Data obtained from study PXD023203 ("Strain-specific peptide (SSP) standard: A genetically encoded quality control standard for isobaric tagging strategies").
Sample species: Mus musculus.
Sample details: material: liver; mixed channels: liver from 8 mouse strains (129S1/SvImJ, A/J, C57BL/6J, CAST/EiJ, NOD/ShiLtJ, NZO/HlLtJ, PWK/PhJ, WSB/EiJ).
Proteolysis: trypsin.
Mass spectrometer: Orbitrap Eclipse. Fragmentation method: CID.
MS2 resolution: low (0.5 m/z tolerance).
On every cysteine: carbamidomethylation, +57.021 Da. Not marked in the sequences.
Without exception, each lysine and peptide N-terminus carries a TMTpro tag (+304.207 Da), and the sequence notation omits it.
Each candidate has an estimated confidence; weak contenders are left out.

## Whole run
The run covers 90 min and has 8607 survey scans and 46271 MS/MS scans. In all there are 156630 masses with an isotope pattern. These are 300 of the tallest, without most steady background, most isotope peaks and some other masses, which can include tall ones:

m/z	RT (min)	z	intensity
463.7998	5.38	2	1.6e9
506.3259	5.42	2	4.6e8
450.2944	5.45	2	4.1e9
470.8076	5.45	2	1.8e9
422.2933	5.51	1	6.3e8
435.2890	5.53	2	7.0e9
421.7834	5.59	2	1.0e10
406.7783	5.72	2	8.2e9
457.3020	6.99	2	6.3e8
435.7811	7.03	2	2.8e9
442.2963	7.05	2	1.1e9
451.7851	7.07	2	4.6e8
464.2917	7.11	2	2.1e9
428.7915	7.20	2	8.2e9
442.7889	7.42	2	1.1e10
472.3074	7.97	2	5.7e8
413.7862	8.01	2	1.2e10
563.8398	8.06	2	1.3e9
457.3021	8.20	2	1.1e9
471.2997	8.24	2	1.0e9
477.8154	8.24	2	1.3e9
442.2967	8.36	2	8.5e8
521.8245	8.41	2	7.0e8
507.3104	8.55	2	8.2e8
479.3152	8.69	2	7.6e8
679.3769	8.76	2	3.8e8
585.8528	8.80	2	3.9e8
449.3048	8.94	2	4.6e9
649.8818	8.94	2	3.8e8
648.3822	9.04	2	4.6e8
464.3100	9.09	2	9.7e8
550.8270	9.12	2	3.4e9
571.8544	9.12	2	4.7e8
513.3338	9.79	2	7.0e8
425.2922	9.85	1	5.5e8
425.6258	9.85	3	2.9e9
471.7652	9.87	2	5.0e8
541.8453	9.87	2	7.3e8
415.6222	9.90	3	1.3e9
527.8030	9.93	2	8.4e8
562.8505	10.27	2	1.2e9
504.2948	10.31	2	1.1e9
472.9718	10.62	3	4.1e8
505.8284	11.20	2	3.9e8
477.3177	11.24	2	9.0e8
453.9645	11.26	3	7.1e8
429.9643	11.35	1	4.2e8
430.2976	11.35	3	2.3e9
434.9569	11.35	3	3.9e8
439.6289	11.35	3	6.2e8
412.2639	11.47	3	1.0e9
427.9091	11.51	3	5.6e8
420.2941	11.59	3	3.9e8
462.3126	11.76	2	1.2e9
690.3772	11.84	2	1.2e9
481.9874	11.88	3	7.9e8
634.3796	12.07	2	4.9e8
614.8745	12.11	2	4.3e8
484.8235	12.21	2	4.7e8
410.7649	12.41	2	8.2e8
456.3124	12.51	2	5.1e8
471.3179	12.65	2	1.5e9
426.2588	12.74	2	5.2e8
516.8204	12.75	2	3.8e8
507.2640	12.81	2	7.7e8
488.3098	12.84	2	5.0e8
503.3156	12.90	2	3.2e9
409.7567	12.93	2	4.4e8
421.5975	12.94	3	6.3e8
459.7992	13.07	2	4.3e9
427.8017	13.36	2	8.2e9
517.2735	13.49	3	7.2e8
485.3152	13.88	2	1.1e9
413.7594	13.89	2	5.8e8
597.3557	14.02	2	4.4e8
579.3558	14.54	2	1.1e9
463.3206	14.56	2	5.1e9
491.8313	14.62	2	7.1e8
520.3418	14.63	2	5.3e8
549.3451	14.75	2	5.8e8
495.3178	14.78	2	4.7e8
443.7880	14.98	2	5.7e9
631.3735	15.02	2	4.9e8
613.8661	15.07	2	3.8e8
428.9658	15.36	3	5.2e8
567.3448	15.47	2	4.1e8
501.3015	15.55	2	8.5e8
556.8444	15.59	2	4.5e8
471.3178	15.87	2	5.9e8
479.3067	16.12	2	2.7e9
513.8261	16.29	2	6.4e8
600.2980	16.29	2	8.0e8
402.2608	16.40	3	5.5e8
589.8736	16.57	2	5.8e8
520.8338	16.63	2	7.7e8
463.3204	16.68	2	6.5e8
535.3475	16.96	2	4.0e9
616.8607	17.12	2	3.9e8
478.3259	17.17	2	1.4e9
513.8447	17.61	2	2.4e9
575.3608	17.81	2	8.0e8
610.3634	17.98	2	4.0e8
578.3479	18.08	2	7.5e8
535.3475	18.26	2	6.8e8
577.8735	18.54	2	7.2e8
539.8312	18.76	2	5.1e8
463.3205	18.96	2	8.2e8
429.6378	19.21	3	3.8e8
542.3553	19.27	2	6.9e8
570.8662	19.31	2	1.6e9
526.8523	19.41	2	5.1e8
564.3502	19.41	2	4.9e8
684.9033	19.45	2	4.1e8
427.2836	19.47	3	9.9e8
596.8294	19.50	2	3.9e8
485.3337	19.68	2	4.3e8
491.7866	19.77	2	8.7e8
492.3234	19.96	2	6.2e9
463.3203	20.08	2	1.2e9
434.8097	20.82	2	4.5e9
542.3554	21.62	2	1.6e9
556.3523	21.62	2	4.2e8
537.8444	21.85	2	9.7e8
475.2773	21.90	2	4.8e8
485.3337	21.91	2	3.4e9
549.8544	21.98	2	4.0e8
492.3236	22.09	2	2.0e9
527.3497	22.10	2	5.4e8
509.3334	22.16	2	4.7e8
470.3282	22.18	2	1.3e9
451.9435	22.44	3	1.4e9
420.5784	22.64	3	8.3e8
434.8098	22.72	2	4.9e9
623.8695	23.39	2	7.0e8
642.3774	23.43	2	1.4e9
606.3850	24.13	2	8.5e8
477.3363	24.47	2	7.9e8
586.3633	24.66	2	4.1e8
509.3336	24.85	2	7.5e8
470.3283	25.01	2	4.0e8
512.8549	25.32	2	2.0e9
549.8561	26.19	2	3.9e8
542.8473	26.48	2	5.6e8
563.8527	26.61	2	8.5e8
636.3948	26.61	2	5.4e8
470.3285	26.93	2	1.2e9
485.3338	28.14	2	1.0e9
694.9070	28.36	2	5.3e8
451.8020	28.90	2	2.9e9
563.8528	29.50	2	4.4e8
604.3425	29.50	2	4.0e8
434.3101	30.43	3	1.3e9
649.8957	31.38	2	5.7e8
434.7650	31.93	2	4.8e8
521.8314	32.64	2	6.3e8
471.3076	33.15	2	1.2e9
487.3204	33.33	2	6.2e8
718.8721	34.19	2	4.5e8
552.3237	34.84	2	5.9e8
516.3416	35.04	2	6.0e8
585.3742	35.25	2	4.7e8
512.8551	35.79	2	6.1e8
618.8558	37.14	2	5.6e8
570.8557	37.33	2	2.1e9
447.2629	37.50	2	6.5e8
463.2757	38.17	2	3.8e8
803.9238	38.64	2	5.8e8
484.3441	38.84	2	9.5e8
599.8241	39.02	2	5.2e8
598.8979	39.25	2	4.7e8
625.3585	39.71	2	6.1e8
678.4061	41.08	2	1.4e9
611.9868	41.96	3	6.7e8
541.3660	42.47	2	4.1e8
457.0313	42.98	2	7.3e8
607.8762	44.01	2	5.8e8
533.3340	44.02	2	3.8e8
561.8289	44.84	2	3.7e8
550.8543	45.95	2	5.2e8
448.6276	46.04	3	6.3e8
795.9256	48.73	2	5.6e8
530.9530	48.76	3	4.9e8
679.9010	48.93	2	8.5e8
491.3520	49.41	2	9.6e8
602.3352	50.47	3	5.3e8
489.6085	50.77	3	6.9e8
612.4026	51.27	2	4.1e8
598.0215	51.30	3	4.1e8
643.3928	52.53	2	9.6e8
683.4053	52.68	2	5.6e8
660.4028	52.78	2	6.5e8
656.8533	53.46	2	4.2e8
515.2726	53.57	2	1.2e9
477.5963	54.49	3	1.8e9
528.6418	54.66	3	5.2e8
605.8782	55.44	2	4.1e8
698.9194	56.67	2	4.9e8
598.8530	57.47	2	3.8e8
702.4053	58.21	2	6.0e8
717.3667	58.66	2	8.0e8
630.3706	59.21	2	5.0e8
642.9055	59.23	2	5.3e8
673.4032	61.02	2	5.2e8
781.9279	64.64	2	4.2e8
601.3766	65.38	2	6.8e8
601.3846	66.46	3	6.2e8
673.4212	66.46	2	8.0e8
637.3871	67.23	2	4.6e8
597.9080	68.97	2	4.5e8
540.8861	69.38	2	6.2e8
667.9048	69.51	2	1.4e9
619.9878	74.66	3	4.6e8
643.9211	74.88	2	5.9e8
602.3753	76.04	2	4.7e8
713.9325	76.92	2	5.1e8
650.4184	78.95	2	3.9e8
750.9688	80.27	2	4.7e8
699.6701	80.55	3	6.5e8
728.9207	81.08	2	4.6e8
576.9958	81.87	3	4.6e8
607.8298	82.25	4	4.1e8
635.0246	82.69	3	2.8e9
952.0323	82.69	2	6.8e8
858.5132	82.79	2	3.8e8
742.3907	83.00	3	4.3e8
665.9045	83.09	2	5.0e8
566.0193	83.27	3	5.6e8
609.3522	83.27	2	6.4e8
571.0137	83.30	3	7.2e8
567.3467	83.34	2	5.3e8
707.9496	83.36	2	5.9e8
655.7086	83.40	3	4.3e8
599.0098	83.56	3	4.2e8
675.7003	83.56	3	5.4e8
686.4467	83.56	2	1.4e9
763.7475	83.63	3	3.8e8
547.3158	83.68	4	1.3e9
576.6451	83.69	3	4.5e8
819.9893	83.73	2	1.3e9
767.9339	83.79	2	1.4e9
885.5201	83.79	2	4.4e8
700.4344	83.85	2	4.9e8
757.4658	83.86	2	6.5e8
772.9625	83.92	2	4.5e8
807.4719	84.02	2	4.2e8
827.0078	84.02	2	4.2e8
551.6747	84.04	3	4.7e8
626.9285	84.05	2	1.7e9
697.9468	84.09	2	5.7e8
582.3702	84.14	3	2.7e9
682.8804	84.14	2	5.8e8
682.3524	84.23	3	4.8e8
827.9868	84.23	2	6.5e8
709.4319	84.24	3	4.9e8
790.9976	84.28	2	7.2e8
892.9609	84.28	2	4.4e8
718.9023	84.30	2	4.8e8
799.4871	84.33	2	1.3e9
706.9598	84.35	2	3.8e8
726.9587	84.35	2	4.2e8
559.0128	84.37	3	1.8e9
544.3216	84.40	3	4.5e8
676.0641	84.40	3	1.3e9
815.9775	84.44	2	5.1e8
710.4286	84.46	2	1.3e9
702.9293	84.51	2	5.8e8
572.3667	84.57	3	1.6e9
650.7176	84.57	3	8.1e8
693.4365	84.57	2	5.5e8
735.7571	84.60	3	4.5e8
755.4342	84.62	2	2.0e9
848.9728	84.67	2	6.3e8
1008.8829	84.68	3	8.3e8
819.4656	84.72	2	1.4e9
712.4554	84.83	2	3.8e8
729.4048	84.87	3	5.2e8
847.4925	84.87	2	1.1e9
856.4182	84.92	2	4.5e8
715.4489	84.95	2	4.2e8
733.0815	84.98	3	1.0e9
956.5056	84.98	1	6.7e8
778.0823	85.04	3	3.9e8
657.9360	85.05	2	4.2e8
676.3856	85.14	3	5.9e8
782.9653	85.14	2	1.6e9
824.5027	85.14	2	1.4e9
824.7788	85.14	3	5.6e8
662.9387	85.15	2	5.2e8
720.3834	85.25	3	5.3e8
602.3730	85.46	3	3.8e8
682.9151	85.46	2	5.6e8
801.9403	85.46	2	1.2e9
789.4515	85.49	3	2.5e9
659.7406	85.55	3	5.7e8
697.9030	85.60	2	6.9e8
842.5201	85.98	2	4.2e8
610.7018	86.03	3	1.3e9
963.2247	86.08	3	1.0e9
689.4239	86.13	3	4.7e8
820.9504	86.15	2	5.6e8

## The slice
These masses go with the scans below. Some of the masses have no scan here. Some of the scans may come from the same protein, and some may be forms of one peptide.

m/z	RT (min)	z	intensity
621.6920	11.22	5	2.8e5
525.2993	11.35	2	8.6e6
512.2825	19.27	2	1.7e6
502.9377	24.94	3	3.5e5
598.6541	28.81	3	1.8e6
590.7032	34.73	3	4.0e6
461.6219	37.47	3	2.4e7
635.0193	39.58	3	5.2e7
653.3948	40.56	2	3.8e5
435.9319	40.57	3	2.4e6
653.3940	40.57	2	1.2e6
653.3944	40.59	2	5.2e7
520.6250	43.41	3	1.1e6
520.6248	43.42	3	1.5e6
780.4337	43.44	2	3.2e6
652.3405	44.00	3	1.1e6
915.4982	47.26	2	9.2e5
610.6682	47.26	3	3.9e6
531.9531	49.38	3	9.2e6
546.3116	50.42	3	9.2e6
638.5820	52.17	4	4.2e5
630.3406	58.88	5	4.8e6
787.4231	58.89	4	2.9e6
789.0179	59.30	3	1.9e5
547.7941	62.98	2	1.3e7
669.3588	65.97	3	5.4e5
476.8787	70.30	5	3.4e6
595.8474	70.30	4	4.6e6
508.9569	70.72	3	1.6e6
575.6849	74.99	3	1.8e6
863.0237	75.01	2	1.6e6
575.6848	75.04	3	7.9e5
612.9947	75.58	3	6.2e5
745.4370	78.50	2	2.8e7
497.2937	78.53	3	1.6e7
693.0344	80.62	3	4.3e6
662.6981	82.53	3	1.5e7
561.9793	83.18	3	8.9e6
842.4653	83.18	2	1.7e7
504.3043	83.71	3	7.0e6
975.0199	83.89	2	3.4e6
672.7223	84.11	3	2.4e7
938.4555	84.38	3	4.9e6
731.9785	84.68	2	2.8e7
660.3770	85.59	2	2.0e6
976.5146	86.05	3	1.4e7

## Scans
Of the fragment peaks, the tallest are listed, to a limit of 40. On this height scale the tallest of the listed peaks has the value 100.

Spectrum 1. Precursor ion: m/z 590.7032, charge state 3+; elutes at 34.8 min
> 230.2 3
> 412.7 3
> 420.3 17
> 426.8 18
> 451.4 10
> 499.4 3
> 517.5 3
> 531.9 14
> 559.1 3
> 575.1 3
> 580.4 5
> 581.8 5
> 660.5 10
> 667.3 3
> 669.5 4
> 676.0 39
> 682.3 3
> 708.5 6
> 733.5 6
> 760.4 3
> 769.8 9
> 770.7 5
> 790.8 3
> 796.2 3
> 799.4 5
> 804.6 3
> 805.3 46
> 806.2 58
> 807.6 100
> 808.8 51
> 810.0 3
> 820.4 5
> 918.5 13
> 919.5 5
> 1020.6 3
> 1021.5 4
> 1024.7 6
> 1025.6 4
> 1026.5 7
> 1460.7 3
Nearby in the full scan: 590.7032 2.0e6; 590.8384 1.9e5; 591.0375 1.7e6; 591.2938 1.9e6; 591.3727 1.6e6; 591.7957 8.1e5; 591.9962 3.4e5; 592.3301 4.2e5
Match: DKPLQEK (98%)
Assignments: 451.4: y(1), 580.4: y(2), 708.5: y(3), 918.5: y(5), 676.0: y(6)^2+, 420.3: b(1), 426.8: b(2)^2+, 531.9: b(4)^2+, 660.5: b(6)^2+, 919.5: y(5) iso1

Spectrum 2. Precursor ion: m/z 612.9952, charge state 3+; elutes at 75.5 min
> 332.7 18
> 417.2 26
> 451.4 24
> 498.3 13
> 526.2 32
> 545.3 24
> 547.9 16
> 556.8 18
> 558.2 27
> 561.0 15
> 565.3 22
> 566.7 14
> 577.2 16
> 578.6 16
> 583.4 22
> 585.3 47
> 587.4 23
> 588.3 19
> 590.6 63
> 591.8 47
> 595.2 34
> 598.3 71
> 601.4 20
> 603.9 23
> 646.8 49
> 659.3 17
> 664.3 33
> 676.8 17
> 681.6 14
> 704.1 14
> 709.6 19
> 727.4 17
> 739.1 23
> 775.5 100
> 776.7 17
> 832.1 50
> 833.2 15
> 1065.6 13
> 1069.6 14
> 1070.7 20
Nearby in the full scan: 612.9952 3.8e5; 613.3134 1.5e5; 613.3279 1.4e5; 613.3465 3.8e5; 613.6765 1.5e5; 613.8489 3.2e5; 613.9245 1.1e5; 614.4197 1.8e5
Match: M[+15.9949]LVQEEELQEIR (90%)
Assignments: 417.2: y(3), 545.3: y(4), 587.4: y(9)^2+, 565.3: b(2), 664.3: b(3), 526.2: b(6)^2+, 590.6: b(7)^2+, 646.8: b(8)^2+, 775.5: b(10)^2+, 832.1: b(11)^2+

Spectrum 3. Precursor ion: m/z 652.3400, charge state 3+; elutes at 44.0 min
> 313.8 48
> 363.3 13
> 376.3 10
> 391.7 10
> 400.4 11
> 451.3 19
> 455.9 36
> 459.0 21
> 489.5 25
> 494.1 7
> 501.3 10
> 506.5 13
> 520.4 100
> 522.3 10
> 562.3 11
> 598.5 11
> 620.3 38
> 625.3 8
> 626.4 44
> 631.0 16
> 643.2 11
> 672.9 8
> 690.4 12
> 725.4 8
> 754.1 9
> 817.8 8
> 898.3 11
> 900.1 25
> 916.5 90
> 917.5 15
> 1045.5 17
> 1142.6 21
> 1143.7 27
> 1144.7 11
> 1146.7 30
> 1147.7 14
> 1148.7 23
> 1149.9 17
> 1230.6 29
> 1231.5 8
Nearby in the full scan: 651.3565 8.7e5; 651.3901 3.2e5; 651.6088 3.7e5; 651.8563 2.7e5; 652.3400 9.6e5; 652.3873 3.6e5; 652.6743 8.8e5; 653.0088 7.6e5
Match: AIHVGQEPEQWNSR (99%)
Assignments: 562.3: y(4), 690.4: y(5), 916.5: y(7), 459.0: y(7)^2+, 1045.5: y(8), 1230.6: y(10), 626.4: b(3), 313.8: b(3)^2+, 363.3: b(4)^2+, 455.9: b(6)^2+, 520.4: b(7)^2+, 598.5: a(3), 376.3: y(3) or b(1), 489.5: b(2) or y(12)^3+, 917.5: y(7) iso1, 1231.5: y(10) iso1

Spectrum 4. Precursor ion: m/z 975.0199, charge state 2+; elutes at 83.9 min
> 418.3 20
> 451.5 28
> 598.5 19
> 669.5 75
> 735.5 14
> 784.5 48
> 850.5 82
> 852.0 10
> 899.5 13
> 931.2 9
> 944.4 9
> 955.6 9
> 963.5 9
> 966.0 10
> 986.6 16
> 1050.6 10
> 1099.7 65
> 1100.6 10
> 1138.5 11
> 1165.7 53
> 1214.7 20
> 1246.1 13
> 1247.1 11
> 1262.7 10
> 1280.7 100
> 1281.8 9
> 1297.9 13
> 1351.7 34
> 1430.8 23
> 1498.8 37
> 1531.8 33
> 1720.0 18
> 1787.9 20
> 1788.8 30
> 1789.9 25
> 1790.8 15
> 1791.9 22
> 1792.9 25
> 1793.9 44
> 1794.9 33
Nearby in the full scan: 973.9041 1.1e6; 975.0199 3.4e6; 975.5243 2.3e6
Match: LTSEDLSDDAFK (99%)
Assignments: 451.5: y(1), 598.5: y(2), 669.5: y(3), 784.5: y(4), 899.5: y(5), 986.6: y(6), 1099.7: y(7), 1214.7: y(8), 1430.8: y(10), 1531.8: y(11), 418.3: b(1), 735.5: b(4), 850.5: b(5), 963.5: b(6), 1050.6: b(7), 1165.7: b(8), 1280.7: b(9), 1351.7: b(10), 1498.8: b(11), 1262.7: b(9)-H2O, 966.0: precursor-H2O^2+, 1100.6: y(7) iso1, 1281.8: b(9) iso1

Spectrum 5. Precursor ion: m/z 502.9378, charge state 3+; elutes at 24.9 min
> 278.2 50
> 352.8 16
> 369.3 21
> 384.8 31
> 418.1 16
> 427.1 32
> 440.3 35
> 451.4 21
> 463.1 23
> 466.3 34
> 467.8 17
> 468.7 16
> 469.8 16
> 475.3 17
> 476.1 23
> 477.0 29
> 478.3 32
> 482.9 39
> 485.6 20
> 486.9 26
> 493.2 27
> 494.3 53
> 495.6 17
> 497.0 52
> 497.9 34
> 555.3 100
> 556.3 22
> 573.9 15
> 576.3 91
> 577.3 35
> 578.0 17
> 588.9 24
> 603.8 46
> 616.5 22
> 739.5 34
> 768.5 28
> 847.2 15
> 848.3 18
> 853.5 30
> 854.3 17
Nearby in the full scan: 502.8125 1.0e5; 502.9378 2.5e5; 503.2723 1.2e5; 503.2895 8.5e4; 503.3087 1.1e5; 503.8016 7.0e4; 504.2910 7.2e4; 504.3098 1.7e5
Match: SALYNVDAGHR (99%)
Assignments: 369.3: y(3), 440.3: y(4), 555.3: y(5), 278.2: y(5)^2+, 768.5: y(7), 384.8: y(7)^2+, 466.3: y(8)^2+, 576.3: b(3), 739.5: b(4), 853.5: b(5), 427.1: b(5)^2+, 477.0: b(6)^2+, 467.8: b(6)-H2O^2+, 497.0: precursor-H2O^3+, 556.3: y(5) iso1, 577.3: b(3) iso1, 854.3: b(5) iso1

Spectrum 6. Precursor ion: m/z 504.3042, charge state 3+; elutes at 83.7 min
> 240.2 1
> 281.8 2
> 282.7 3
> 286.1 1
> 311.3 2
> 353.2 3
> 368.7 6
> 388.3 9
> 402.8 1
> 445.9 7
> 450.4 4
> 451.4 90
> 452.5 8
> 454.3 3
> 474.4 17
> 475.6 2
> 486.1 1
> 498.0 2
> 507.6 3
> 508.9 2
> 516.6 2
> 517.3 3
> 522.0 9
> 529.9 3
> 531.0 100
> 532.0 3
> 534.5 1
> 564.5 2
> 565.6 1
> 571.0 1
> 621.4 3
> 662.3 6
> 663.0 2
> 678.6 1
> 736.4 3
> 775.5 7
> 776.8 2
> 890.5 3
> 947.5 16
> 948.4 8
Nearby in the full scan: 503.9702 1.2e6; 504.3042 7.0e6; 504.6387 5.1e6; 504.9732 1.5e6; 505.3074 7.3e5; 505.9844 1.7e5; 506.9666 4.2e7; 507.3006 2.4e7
Match: EEVIDGLK (99%)
Assignments: 451.4: y(1), 621.4: y(3), 311.3: y(3)^2+, 736.4: y(4), 368.7: y(4)^2+, 662.3: b(3), 775.5: b(4), 388.3: b(4)^2+, 890.5: b(5), 445.9: b(5)^2+, 947.5: b(6), 474.4: b(6)^2+, 531.0: b(7)^2+, 522.0: b(7)-H2O^2+, 452.5: y(1) iso1, 948.4: b(6) iso1

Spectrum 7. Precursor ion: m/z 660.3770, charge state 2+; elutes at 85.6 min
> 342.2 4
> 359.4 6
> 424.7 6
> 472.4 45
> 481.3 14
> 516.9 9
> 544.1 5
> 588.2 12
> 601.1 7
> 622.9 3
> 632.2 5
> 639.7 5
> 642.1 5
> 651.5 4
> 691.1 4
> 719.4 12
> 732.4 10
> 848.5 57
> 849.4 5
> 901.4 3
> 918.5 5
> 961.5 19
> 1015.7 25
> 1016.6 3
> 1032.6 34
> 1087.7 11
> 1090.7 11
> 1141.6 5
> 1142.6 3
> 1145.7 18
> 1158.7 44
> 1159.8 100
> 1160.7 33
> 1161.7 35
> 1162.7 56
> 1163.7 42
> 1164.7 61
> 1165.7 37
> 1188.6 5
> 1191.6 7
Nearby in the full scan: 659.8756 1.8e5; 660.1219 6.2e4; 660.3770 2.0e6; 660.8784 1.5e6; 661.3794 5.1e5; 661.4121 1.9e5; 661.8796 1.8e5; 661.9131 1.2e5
Match: PWMEIALR (99%)
Assignments: 359.4: y(3), 472.4: y(4), 732.4: y(6), 918.5: y(7), 588.2: b(2), 719.4: b(3), 848.5: b(4), 961.5: b(5), 1032.6: b(6), 1145.7: b(7), 342.2: y(3)-NH3, 901.4: y(7)-NH3, 651.5: precursor-H2O^2+, 849.4: b(4) iso1

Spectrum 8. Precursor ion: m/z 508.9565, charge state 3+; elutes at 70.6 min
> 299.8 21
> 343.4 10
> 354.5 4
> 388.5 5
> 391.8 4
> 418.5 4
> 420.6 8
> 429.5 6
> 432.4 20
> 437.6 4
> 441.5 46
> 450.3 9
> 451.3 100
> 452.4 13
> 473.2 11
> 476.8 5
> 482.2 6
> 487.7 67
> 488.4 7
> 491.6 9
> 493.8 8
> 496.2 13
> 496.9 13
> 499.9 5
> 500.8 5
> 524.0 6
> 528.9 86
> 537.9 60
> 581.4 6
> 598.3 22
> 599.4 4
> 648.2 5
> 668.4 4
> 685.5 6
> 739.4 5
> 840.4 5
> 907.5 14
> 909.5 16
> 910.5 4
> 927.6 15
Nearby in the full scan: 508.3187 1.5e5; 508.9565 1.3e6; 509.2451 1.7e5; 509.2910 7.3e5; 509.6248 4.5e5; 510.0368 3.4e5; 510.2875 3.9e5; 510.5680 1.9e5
Match: YISGS[+27.9949]SFK (75%); alternatively YIS[+27.9949]GSSFK (10%); alternatively something unlisted (15%)
The peaks do not settle the modification site.
Assignments, assuming the first: 451.3: y(1), 598.3: y(2), 299.8: y(2)^2+, 685.5: y(3), 343.4: y(3)^2+, 429.5: y(5)^2+, 473.2: y(6)^2+, 840.4: b(5), 927.6: b(6), 537.9: b(7)^2+, 909.5: b(6)-H2O, 528.9: b(7)-H2O^2+, 452.4: y(1) iso1, 599.4: y(2) iso1, 910.5: b(6)-H2O iso1

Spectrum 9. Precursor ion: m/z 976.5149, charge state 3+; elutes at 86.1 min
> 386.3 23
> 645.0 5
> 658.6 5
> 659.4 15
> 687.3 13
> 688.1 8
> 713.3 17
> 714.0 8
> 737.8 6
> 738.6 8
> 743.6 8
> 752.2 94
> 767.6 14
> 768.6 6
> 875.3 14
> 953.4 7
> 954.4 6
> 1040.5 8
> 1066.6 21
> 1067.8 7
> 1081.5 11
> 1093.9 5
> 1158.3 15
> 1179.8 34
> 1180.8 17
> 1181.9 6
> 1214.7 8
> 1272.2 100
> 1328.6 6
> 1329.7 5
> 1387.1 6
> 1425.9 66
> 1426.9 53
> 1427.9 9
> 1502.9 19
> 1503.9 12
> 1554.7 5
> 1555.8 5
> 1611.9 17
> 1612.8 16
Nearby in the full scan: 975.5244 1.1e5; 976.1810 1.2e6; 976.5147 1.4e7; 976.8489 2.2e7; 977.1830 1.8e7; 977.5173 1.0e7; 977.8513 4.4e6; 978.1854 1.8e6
Match: FLSDWILHGEPPFDLIELDPNR (99%)
Assignments: 386.3: y(3), 743.6: y(6), 1425.9: y(12), 713.3: y(12)^2+, 1554.7: y(13), 1611.9: y(14), 875.3: y(15)^2+, 1081.5: y(18)^2+, 767.6: b(4), 1066.6: b(6), 1179.8: b(7), 687.3: b(9)^2+, 1502.9: b(10), 752.2: b(10)^2+, 768.6: b(4) iso1, 1067.8: b(6) iso1, 1180.8: b(7) iso1, 1426.9: y(12) iso1, 1503.9: b(10) iso1, 1555.8: y(13) iso1, 1612.8: y(14) iso1

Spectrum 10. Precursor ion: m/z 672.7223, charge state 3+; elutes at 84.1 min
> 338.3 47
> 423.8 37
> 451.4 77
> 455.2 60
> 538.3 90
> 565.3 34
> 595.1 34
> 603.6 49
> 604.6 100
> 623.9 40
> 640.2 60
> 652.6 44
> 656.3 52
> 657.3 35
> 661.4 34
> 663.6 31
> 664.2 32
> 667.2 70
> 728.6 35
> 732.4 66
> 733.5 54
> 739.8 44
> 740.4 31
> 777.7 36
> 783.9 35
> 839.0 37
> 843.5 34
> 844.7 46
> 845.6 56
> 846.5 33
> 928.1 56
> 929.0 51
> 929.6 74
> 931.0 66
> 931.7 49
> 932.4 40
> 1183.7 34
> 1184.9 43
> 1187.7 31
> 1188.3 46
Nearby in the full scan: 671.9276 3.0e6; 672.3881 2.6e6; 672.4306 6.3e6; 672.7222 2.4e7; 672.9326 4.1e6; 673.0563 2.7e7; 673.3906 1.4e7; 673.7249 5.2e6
Match: WIPQNDLLGHSK (99%)
Assignments: 451.4: y(1), 538.3: y(2), 732.4: y(4), 845.6: y(5), 1187.7: y(8), 783.9: b(11)^2+, 667.2: precursor-H2O^3+, 846.5: y(5) iso1

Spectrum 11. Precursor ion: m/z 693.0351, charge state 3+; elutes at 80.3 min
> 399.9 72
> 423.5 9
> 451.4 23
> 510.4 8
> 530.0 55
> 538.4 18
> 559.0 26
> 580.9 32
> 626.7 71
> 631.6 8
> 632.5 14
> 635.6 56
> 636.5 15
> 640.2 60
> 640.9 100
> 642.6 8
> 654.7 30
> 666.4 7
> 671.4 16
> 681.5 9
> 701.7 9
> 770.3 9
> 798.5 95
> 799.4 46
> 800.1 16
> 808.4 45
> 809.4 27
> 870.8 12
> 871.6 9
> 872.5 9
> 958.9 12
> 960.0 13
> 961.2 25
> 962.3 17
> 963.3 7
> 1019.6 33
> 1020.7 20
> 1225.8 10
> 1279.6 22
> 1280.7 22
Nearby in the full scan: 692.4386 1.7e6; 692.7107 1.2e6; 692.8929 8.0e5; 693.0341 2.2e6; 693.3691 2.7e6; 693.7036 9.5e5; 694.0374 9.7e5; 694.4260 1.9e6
Match: ESTWPNPYPYSK (99%)
Assignments: 451.4: y(1), 538.4: y(2), 798.5: y(4), 399.9: y(4)^2+, 530.0: y(6)^2+, 635.6: y(8)^2+, 808.4: b(4), 1019.6: b(6), 510.4: b(6)^2+, 559.0: b(7)^2+, 1279.6: b(8), 640.2: b(8)^2+, 631.6: b(8)-H2O^2+, 799.4: y(4) iso1, 809.4: b(4) iso1, 1020.7: b(6) iso1, 1280.7: b(8) iso1

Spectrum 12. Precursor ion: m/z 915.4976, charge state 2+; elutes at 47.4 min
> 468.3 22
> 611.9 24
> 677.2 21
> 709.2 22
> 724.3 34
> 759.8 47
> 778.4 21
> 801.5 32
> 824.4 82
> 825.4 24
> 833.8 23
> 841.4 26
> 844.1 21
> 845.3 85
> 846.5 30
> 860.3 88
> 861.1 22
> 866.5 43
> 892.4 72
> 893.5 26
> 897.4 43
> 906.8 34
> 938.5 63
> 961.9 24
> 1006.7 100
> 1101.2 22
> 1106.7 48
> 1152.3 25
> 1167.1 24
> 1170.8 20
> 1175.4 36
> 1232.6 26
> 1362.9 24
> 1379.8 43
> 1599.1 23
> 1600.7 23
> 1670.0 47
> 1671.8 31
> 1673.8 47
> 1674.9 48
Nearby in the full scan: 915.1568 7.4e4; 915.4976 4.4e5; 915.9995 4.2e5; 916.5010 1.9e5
Match: YLQDNPASGEK (99%)
Assignments: 724.3: y(4), 892.4: y(6), 1006.7: y(7), 1362.9: y(10), 468.3: b(1), 709.2: b(3), 824.4: b(4), 938.5: b(5), 1106.7: b(7), 1379.8: b(10), 778.4: y(5)-NH3, 1232.6: b(9)-H2O or y(9)-NH3, 906.8: precursor-H2O^2+, 825.4: b(4) iso1, 893.5: y(6) iso1

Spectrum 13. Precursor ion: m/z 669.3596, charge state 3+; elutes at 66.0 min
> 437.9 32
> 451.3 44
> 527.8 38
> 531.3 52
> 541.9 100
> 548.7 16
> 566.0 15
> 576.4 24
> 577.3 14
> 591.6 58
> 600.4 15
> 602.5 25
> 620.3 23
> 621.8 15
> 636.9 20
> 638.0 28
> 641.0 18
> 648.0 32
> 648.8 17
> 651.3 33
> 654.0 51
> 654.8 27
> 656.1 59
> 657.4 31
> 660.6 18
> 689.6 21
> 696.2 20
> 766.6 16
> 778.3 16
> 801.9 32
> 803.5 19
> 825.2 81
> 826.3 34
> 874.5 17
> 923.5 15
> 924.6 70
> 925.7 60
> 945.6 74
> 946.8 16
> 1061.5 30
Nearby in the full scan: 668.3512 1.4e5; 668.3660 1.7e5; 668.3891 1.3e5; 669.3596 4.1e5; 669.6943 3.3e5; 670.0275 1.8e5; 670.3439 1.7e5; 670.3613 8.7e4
Match: GITINAAHVEYS[+27.9949]TAAR (45%); alternatively GITINAAHVEYST[+27.9949]AAR (40%); alternatively something unlisted (15%)
The peaks do not settle the modification site.
Assignments, assuming the first: 696.2: y(6), 825.2: y(7), 924.6: y(8), 1061.5: y(9), 531.3: y(9)^2+, 602.5: y(11)^2+, 766.6: y(14)^2+, 576.4: b(3), 689.6: b(4), 803.5: b(5), 874.5: b(6), 945.6: b(7), 541.9: b(8)^2+, 591.6: b(9)^2+, 656.1: b(10)^2+, 826.3: y(7) iso1

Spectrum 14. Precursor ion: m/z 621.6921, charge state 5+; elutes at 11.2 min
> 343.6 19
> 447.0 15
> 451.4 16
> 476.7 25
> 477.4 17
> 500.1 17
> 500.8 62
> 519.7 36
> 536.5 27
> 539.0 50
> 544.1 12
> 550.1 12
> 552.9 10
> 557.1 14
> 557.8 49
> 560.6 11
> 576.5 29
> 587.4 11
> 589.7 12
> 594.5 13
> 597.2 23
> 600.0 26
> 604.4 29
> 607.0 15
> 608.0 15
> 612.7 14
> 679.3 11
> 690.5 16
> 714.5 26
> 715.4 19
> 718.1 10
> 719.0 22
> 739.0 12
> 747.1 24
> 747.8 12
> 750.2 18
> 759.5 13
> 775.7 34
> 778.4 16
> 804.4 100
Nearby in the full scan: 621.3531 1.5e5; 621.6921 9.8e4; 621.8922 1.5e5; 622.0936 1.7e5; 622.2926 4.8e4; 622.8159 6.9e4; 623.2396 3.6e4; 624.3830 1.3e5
Match: AGDQHGGGGGGGSGAAGGGGGENYDDPHK (85%); alternatively something unlisted (15%)
Assignments: 451.4: y(1), 775.7: y(12)^2+, 607.0: b(12)^2+, 714.5: b(15)^2+, 750.2: b(16)^2+, 778.4: b(17)^2+

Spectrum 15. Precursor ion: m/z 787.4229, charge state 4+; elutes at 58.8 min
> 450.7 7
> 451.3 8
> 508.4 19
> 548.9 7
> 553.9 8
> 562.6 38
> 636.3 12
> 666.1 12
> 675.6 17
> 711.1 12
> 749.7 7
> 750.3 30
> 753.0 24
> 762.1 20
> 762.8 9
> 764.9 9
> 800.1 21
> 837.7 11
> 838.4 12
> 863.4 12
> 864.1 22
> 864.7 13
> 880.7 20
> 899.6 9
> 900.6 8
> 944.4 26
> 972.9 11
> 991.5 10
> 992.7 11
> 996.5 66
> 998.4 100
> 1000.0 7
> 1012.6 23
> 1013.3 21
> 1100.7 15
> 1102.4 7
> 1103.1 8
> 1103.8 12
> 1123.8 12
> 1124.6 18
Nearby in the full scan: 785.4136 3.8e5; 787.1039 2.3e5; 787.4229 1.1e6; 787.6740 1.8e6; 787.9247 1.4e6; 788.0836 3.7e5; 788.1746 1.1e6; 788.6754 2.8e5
Match: YKPVCNQVECHPYLNQGK (99%)
Assignments: 451.3: y(1), 508.4: y(2), 636.3: y(3), 750.3: y(4), 863.4: y(5), 562.6: y(7)^2+, 711.1: y(9)^2+, 450.7: b(2)^2+, 548.9: b(4)^2+, 864.1: b(9)^2+, 944.4: b(10)^2+, 1012.6: b(11)^2+, 675.6: b(11)^3+, 762.1: b(13)^3+, 899.6: b(17)^3+, 880.7: b(16)^3+ or y(12)-NH3^2+, 1123.8: y(7) or y(16)^2+

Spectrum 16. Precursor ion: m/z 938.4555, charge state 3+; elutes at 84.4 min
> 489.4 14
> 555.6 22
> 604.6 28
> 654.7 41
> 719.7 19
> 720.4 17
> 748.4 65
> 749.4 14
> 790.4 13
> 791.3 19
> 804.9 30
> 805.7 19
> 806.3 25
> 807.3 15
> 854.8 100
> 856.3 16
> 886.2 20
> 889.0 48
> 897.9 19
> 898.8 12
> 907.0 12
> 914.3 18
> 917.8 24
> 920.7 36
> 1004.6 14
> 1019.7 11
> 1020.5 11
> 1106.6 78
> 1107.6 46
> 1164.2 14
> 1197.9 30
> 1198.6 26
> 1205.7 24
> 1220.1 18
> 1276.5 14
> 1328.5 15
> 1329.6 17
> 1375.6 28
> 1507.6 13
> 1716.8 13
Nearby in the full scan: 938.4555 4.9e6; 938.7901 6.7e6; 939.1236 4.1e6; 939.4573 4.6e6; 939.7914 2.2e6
Match: YMNGHSDVVMGLVSVNSDDLNSR (99%)
Assignments: 489.4: y(4), 604.6: y(5), 806.3: y(7), 920.7: y(8), 1019.7: y(9), 1106.6: y(10), 1205.7: y(11), 1375.6: y(13), 555.6: b(7)^2+, 654.7: b(9)^2+, 748.4: b(11)^2+, 804.9: b(12)^2+, 854.8: b(13)^2+, 897.9: b(14)^2+, 1004.6: b(16)^2+, 889.0: b(14)-H2O^2+, 807.3: y(7) iso1, 1107.6: y(10) iso1

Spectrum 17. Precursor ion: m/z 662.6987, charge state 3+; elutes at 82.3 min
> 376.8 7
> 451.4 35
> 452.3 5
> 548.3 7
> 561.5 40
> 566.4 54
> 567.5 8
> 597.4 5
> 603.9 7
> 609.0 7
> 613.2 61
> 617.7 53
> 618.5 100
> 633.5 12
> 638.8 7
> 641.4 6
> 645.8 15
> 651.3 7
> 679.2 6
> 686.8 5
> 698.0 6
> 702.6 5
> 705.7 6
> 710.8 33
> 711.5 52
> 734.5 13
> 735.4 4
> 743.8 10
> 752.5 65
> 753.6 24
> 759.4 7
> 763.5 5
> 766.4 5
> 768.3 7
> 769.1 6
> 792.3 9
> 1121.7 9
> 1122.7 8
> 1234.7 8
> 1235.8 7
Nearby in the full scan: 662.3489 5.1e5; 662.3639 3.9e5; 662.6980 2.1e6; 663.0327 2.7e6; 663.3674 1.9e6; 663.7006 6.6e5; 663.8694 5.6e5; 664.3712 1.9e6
Match: TNITGSQDIWDK (99%)
Assignments: 451.4: y(1), 566.4: y(2), 752.5: y(3), 376.8: y(3)^2+, 633.5: b(3), 1121.7: b(8), 561.5: b(8)^2+, 1234.7: b(9), 617.7: b(9)^2+, 710.8: b(10)^2+, 609.0: b(9)-H2O^2+, 759.4: b(11)-H2O^2+, 763.5: a(5), 452.3: y(1) iso1, 567.5: y(2) iso1, 753.6: y(3) iso1, 1122.7: b(8) iso1, 1235.8: b(9) iso1

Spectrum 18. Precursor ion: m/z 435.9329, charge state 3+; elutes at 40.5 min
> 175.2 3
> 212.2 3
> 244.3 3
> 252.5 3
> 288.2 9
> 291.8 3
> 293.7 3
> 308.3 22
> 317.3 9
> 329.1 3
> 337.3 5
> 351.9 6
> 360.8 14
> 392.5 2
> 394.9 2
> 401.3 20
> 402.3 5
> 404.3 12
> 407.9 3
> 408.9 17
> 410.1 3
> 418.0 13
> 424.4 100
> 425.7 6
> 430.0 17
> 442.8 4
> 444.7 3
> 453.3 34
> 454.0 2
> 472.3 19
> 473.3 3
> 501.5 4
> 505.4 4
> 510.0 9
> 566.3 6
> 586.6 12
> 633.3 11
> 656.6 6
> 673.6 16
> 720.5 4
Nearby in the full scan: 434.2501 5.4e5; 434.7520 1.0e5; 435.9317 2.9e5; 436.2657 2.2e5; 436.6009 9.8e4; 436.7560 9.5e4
Match: VTQSNAILR (99%)
Assignments: 175.2: y(1), 288.2: y(2), 401.3: y(3), 472.3: y(4), 293.7: y(5)^2+, 337.3: y(6)^2+, 404.3: b(1), 505.4: b(2), 317.3: b(3)^2+, 720.5: b(4), 360.8: b(4)^2+, 418.0: b(5)^2+, 453.3: b(6)^2+, 510.0: b(7)^2+, 566.3: b(8)^2+, 442.8: y(8)-H2O^2+, 408.9: b(5)-H2O^2+, 430.0: precursor-H2O^3+, 402.3: y(3) iso1, 473.3: y(4) iso1

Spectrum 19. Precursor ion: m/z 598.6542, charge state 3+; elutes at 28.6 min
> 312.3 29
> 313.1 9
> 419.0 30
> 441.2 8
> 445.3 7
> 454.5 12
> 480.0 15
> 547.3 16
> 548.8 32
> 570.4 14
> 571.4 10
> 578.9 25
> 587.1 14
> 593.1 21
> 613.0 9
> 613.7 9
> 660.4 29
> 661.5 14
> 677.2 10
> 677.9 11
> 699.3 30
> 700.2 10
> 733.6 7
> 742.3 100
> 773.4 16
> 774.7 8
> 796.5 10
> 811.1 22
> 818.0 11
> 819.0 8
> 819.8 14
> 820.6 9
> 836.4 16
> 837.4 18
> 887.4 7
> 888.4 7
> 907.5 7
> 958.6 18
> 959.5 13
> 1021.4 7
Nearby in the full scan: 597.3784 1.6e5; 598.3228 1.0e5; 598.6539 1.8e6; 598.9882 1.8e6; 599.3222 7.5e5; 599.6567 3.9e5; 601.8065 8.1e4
Match: EIILNAHEEEHR (99%)
Assignments: 312.3: y(2), 441.2: y(3), 570.4: y(4), 699.3: y(5), 836.4: y(6), 419.0: y(6)^2+, 907.5: y(7), 1021.4: y(8), 547.3: b(2), 660.4: b(3), 773.4: b(4), 887.4: b(5), 958.6: b(6), 480.0: b(6)^2+, 548.8: b(7)^2+, 613.0: b(8)^2+, 742.3: b(10)^2+, 445.3: y(7)-H2O^2+, 454.5: y(7)^2+ or y(11)^3+, 661.5: b(3) iso1, 700.2: y(5) iso1, 959.5: b(6) iso1

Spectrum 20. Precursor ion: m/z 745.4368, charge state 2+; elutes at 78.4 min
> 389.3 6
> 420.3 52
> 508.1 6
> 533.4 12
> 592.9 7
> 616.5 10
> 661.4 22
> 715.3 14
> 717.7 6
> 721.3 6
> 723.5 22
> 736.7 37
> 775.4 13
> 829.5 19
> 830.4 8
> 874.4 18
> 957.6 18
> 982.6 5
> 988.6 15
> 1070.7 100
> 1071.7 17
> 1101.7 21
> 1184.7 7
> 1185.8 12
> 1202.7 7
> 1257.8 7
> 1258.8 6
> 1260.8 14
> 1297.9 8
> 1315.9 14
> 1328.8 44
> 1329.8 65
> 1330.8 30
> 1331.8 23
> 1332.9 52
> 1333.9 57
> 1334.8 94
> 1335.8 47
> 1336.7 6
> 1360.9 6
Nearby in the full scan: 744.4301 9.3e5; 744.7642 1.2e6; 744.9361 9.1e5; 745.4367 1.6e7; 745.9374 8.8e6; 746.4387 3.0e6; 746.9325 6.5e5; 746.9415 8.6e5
Match: DLQNVNITLR (99%)
Assignments: 389.3: y(3), 616.5: y(5), 715.3: y(6), 829.5: y(7), 957.6: y(8), 1070.7: y(9), 420.3: b(1), 533.4: b(2), 661.4: b(3), 775.4: b(4), 874.4: b(5), 988.6: b(6), 1101.7: b(7), 1202.7: b(8), 1315.9: b(9), 1184.7: b(8)-H2O, 1297.9: b(9)-H2O, 736.7: precursor-H2O^2+, 830.4: y(7) iso1, 1071.7: y(9) iso1

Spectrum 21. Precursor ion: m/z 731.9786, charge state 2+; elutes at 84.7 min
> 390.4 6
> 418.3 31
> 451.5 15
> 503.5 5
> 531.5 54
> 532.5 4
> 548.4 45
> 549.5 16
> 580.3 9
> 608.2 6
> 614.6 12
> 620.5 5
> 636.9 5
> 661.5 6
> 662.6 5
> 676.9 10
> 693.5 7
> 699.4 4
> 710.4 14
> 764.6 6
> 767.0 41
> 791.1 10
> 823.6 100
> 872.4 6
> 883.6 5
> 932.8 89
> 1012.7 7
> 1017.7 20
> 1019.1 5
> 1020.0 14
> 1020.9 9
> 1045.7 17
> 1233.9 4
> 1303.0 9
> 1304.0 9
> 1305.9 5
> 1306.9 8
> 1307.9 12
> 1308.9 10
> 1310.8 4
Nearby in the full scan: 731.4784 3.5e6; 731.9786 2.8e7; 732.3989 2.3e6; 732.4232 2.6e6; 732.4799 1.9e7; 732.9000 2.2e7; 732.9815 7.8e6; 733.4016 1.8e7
Match: LIPAAIEK (99%)
Assignments: 451.5: y(1), 580.3: y(2), 693.5: y(3), 764.6: y(4), 932.8: y(6), 1045.7: y(7), 418.3: b(1), 531.5: b(2), 699.4: b(4), 883.6: b(6), 1012.7: b(7), 390.4: a(1), 503.5: a(2), 532.5: b(2) iso1

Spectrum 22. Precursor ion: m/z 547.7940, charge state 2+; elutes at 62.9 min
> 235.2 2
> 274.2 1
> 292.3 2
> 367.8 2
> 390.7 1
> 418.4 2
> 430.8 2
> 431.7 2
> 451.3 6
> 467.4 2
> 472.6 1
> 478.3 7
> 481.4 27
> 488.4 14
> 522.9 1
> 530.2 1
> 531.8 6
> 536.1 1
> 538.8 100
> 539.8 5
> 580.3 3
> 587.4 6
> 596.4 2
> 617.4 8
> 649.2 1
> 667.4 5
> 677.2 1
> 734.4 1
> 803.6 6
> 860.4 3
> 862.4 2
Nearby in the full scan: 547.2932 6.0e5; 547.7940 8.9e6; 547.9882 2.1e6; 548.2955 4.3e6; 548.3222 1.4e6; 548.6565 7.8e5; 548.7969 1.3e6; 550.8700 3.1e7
Match: IAQWGTD (95%)
Assignments: 292.3: y(3), 478.3: y(4), 617.4: b(3), 803.6: b(4), 860.4: b(5), 538.8: precursor-H2O^2+

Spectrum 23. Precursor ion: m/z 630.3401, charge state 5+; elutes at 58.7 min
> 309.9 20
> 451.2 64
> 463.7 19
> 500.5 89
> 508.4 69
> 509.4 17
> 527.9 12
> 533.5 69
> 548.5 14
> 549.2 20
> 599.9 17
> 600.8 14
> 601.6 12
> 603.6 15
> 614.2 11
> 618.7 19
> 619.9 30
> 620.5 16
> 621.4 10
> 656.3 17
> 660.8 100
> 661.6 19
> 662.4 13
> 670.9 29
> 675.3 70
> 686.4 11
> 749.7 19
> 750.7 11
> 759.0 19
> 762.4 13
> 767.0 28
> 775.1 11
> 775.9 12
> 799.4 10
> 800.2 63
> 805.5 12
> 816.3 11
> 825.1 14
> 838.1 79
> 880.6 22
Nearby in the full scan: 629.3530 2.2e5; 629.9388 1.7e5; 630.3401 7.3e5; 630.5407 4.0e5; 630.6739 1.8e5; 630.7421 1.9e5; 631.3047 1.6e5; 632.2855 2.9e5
Match: YKPVCNQVECHPYLNQGK with an M+1 precursor (98%)
Assignments: 451.2: y(1), 508.4: y(2), 825.1: y(11)^2+, 549.2: b(4)^2+, 838.1: b(15)^3+, 509.4: y(2) iso1

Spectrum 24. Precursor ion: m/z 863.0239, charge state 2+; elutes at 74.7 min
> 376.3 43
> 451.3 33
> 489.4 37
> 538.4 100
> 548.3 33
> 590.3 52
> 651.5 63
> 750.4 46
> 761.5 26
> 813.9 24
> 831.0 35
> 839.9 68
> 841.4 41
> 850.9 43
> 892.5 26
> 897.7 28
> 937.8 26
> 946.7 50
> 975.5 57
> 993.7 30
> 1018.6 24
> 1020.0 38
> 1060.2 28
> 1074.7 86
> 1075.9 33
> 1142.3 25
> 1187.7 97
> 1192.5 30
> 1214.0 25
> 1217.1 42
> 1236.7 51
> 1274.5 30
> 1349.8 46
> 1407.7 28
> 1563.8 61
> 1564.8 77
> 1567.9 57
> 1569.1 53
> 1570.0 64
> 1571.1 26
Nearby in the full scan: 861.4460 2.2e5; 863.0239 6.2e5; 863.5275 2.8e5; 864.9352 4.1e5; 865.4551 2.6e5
Match: AIS[+27.9949]QSGVVISK (85%); alternatively something unlisted (15%)
Assignments: 451.3: y(1), 538.4: y(2), 651.5: y(3), 993.7: y(7), 1236.7: y(9), 1349.8: y(10), 376.3: b(1), 489.4: b(2), 975.5: b(7), 1074.7: b(8), 1187.7: b(9)

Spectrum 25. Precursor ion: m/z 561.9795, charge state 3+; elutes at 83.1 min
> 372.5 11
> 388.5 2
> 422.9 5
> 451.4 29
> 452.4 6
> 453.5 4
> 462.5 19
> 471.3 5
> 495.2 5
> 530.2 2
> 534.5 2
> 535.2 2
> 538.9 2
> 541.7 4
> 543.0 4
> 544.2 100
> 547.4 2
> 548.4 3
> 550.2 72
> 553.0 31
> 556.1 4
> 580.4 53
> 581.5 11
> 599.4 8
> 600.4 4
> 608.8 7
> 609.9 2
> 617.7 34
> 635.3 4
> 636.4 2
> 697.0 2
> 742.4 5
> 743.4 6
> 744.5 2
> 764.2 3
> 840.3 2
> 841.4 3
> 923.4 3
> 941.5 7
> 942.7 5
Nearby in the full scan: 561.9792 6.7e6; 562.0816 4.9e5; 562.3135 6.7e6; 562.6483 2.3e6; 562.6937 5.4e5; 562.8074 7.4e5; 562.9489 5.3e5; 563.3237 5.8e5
Match: FFPGSTYEK (99%)
Assignments: 451.4: y(1), 580.4: y(2), 743.4: y(3), 372.5: y(3)^2+, 422.9: y(4)^2+, 599.4: b(2), 941.5: b(6), 471.3: b(6)^2+, 553.0: b(7)^2+, 617.7: b(8)^2+, 462.5: b(6)-H2O^2+, 581.5: y(2) iso1, 600.4: b(2) iso1, 744.5: y(3) iso1

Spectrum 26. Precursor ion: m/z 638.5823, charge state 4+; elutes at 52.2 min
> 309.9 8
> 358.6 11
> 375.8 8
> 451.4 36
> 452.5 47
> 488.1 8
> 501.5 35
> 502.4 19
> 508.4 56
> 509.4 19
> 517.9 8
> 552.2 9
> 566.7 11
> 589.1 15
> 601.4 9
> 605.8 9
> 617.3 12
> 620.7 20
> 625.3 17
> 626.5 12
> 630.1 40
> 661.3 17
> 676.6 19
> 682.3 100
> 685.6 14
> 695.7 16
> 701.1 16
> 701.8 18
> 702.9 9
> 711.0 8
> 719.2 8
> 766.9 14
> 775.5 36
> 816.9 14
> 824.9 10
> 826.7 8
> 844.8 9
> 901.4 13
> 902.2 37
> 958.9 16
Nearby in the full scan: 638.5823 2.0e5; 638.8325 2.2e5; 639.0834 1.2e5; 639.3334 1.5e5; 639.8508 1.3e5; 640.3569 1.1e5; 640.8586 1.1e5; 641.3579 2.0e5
Compared with scan 15, this peptide measures about 595.36 Da lighter. Recurring here: that scan's y(1), y(2) and y(9)^2+.
Match: PVCNQVECHPYLNQGK (99%)
Assignments: 451.4: y(1), 508.4: y(2), 375.8: y(4)^2+, 711.0: y(9)^2+, 824.9: y(11)^2+, 501.5: b(2), 452.5: b(5)^2+, 958.9: b(13)^2+, 775.5: b(4) or y(10)^2+, 509.4: y(2) iso1

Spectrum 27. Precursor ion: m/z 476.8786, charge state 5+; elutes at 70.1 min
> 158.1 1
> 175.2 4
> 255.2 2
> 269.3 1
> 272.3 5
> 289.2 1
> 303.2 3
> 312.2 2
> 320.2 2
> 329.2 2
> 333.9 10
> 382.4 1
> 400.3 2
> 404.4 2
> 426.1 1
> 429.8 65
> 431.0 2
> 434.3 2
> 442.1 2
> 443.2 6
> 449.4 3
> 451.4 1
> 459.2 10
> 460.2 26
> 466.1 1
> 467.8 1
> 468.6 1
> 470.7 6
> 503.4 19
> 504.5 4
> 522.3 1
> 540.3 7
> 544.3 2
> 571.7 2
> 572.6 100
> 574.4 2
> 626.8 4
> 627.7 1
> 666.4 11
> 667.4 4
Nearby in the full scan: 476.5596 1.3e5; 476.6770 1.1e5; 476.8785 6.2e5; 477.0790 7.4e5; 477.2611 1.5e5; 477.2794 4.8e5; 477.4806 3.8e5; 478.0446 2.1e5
Match: VVYPGLPSHPQHELAK (95%)
Assignments: 572.6: y(13)^3+, 626.8: y(14)^3+, 503.4: b(2), 666.4: b(3), 333.9: b(3)^2+, 434.3: y(1)-NH3, 504.5: b(2) iso1, 667.4: b(3) iso1

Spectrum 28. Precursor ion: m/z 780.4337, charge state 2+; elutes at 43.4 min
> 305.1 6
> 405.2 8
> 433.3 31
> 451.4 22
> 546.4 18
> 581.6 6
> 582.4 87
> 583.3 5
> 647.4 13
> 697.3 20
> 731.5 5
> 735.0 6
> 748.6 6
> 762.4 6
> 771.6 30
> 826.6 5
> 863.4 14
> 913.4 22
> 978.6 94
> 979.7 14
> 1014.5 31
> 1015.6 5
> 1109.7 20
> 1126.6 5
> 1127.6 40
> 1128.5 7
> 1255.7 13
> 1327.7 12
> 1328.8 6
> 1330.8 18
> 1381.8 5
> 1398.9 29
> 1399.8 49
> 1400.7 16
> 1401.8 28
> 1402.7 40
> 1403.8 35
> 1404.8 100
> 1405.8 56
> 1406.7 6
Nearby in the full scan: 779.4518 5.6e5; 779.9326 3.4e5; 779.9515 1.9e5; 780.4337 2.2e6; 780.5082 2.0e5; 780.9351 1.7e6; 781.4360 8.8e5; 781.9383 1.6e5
Match: QLTSEDMK (99%)
Assignments: 451.4: y(1), 582.4: y(2), 697.3: y(3), 826.6: y(4), 913.4: y(5), 1014.5: y(6), 1127.6: y(7), 433.3: b(1), 546.4: b(2), 647.4: b(3), 863.4: b(5), 978.6: b(6), 1109.7: b(7) or y(7)-H2O, 771.6: precursor-H2O^2+, 583.3: y(2) iso1, 979.7: b(6) iso1, 1015.6: y(6) iso1, 1128.5: y(7) iso1

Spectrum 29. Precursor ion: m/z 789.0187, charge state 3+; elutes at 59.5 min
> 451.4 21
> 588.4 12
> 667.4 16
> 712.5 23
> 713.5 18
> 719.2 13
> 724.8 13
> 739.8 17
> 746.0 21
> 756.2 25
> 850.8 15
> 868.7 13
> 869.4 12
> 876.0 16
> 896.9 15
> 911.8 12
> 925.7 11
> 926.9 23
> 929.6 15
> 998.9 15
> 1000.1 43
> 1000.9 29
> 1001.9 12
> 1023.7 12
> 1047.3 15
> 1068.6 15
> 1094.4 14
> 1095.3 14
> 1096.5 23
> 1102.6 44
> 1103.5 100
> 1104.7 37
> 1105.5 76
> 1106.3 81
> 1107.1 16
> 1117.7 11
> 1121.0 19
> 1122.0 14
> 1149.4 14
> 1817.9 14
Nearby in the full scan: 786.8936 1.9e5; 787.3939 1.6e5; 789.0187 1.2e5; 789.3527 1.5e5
Match: unassigned

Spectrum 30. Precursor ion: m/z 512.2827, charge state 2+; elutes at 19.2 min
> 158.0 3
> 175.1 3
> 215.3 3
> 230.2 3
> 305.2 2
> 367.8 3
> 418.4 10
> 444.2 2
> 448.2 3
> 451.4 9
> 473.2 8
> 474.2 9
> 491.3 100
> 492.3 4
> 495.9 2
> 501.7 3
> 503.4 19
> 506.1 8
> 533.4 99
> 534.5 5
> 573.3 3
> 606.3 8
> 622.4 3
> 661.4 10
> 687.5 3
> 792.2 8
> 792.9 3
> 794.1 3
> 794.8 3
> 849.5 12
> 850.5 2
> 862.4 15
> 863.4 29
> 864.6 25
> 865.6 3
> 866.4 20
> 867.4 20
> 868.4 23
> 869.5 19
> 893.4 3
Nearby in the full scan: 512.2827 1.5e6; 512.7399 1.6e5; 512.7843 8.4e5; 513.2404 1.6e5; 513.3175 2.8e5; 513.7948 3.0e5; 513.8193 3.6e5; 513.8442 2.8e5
Match: LDMGAGR (55%); alternatively something unlisted (45%)
Assignments: 175.1: y(1), 491.3: y(5), 606.3: y(6), 418.4: b(1), 533.4: b(2), 849.5: b(6), 473.2: y(5)-H2O, 474.2: y(5)-NH3, 503.4: precursor-H2O^2+, 492.3: y(5) iso1, 534.5: b(2) iso1, 850.5: b(6) iso1

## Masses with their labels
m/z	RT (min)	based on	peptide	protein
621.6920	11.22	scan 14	AGDQHGGGGGGGSGAAGGGGGENYDDPHK	Hnrnpl
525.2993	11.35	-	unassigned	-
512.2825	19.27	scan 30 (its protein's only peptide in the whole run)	LDMGAGR (uncertain)	Slc4a9, if the peptide is right (rests on one peptide)
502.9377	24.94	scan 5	SALYNVDAGHR	Phb1
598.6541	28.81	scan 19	EIILNAHEEEHR	Hsd3b5
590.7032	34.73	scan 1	DKPLQEK	Cyp51a1
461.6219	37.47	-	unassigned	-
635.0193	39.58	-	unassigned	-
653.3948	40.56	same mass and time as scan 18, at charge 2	VTQSNAILR	Gstm3 (or a close relative)
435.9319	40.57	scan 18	VTQSNAILR	Gstm3 (or a close relative)
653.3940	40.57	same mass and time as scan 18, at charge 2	VTQSNAILR	Gstm3 (or a close relative)
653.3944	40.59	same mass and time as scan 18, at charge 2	VTQSNAILR	Gstm3 (or a close relative)
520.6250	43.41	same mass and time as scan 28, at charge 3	QLTSEDMK	Akr1c6
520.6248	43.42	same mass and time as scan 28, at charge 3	QLTSEDMK	Akr1c6
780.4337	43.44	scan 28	QLTSEDMK	Akr1c6
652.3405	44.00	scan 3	AIHVGQEPEQWNSR	Cth
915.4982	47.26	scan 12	YLQDNPASGEK	Cyp51a1
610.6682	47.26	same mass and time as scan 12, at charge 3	YLQDNPASGEK	Cyp51a1
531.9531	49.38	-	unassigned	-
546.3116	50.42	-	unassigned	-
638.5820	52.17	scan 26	PVCNQVECHPYLNQGK	Akr1c6
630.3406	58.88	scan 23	YKPVCNQVECHPYLNQGK with an M+1 precursor	Akr1c6
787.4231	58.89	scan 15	YKPVCNQVECHPYLNQGK	Akr1c6
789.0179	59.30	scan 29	unassigned	-
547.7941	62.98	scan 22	IAQWGTD	Gstm3
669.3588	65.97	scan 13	GITINAAHVEYS[+27.9949]TAAR (site uncertain)	Tufm
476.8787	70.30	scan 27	VVYPGLPSHPQHELAK	Cth
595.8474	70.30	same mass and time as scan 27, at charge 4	VVYPGLPSHPQHELAK	Cth
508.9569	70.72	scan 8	YISGS[+27.9949]SFK (site uncertain)	Akr1c6
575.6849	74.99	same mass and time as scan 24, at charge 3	AIS[+27.9949]QSGVVISK	Ces3a
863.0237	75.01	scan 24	AIS[+27.9949]QSGVVISK	Ces3a
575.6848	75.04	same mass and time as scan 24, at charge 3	AIS[+27.9949]QSGVVISK	Ces3a
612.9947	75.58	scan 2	M[+15.9949]LVQEEELQEIR	Hsd3b5 (or a close relative)
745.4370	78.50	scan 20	DLQNVNITLR	Phb1
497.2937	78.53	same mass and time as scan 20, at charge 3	DLQNVNITLR	Phb1
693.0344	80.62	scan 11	ESTWPNPYPYSK	Hsd3b5
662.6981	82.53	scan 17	TNITGSQDIWDK	Hsd17b2
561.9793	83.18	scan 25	FFPGSTYEK	Ugt2b34
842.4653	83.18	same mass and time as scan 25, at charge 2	FFPGSTYEK	Ugt2b34
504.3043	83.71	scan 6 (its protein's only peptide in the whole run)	EEVIDGLK	Efcab6 (rests on one peptide)
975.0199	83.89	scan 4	LTSEDLSDDAFK	Dmgdh
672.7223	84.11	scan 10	WIPQNDLLGHSK	Ugt2b34
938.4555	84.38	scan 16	YMNGHSDVVMGLVSVNSDDLNSR	Cth
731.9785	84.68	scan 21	LIPAAIEK	Ces1
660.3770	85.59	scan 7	PWMEIALR	Ido2
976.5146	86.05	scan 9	FLSDWILHGEPPFDLIELDPNR	Dmgdh

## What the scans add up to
- Scans 1 and 12: 2 peptides of Lanosterol 14-alpha demethylase (Cyp51a1, Q8K0C4). These scans cover residues 330-336 and 426-436 of its 503 residues.
- Scans 2, 11 and 19: 3 peptides of NADPH-dependent 3-keto-steroid reductase Hsd3b5 (Hsd3b5, Q61694). These scans cover residues 22-33 and 136-159 of its 373 residues. 1 of the peptides could also come from a close relative.
- Scans 3, 16 and 27: 3 peptides of Cystathionine gamma-lyase (Cth, Q8VCN5). These scans cover residues 21-34, 212-234 and 288-303 of its 398 residues.
- Scans 4 and 9: 2 peptides of Dimethylglycine dehydrogenase, mitochondrial (Dmgdh, Q9DBT9). These scans cover residues 403-424 and 637-648 of its 869 residues.
- Scans 5 and 20: 2 peptides of Prohibitin 1 (Phb1, P67778). These scans cover residues 25-35 and 84-93 of its 272 residues.
- Scans 8, 15, 23, 26 and 28: 4 peptides of Estradiol 17 beta-dehydrogenase 5 (Akr1c6, P70694). These scans cover residues 184-201, 287-294 and 305-312 of its 323 residues.
- Scans 10 and 25: 2 peptides of UDP-glucuronosyltransferase (Ugt2b34, Q8K154). These scans cover residues 177-185 and 359-370 of its 532 residues.
- Scans 18 and 22: 2 peptides of Glutathione S-transferase Mu 3 (Gstm3, P19639). These scans cover residues 70-78 and 212-218 of its 218 residues. 1 of the peptides could also come from a close relative.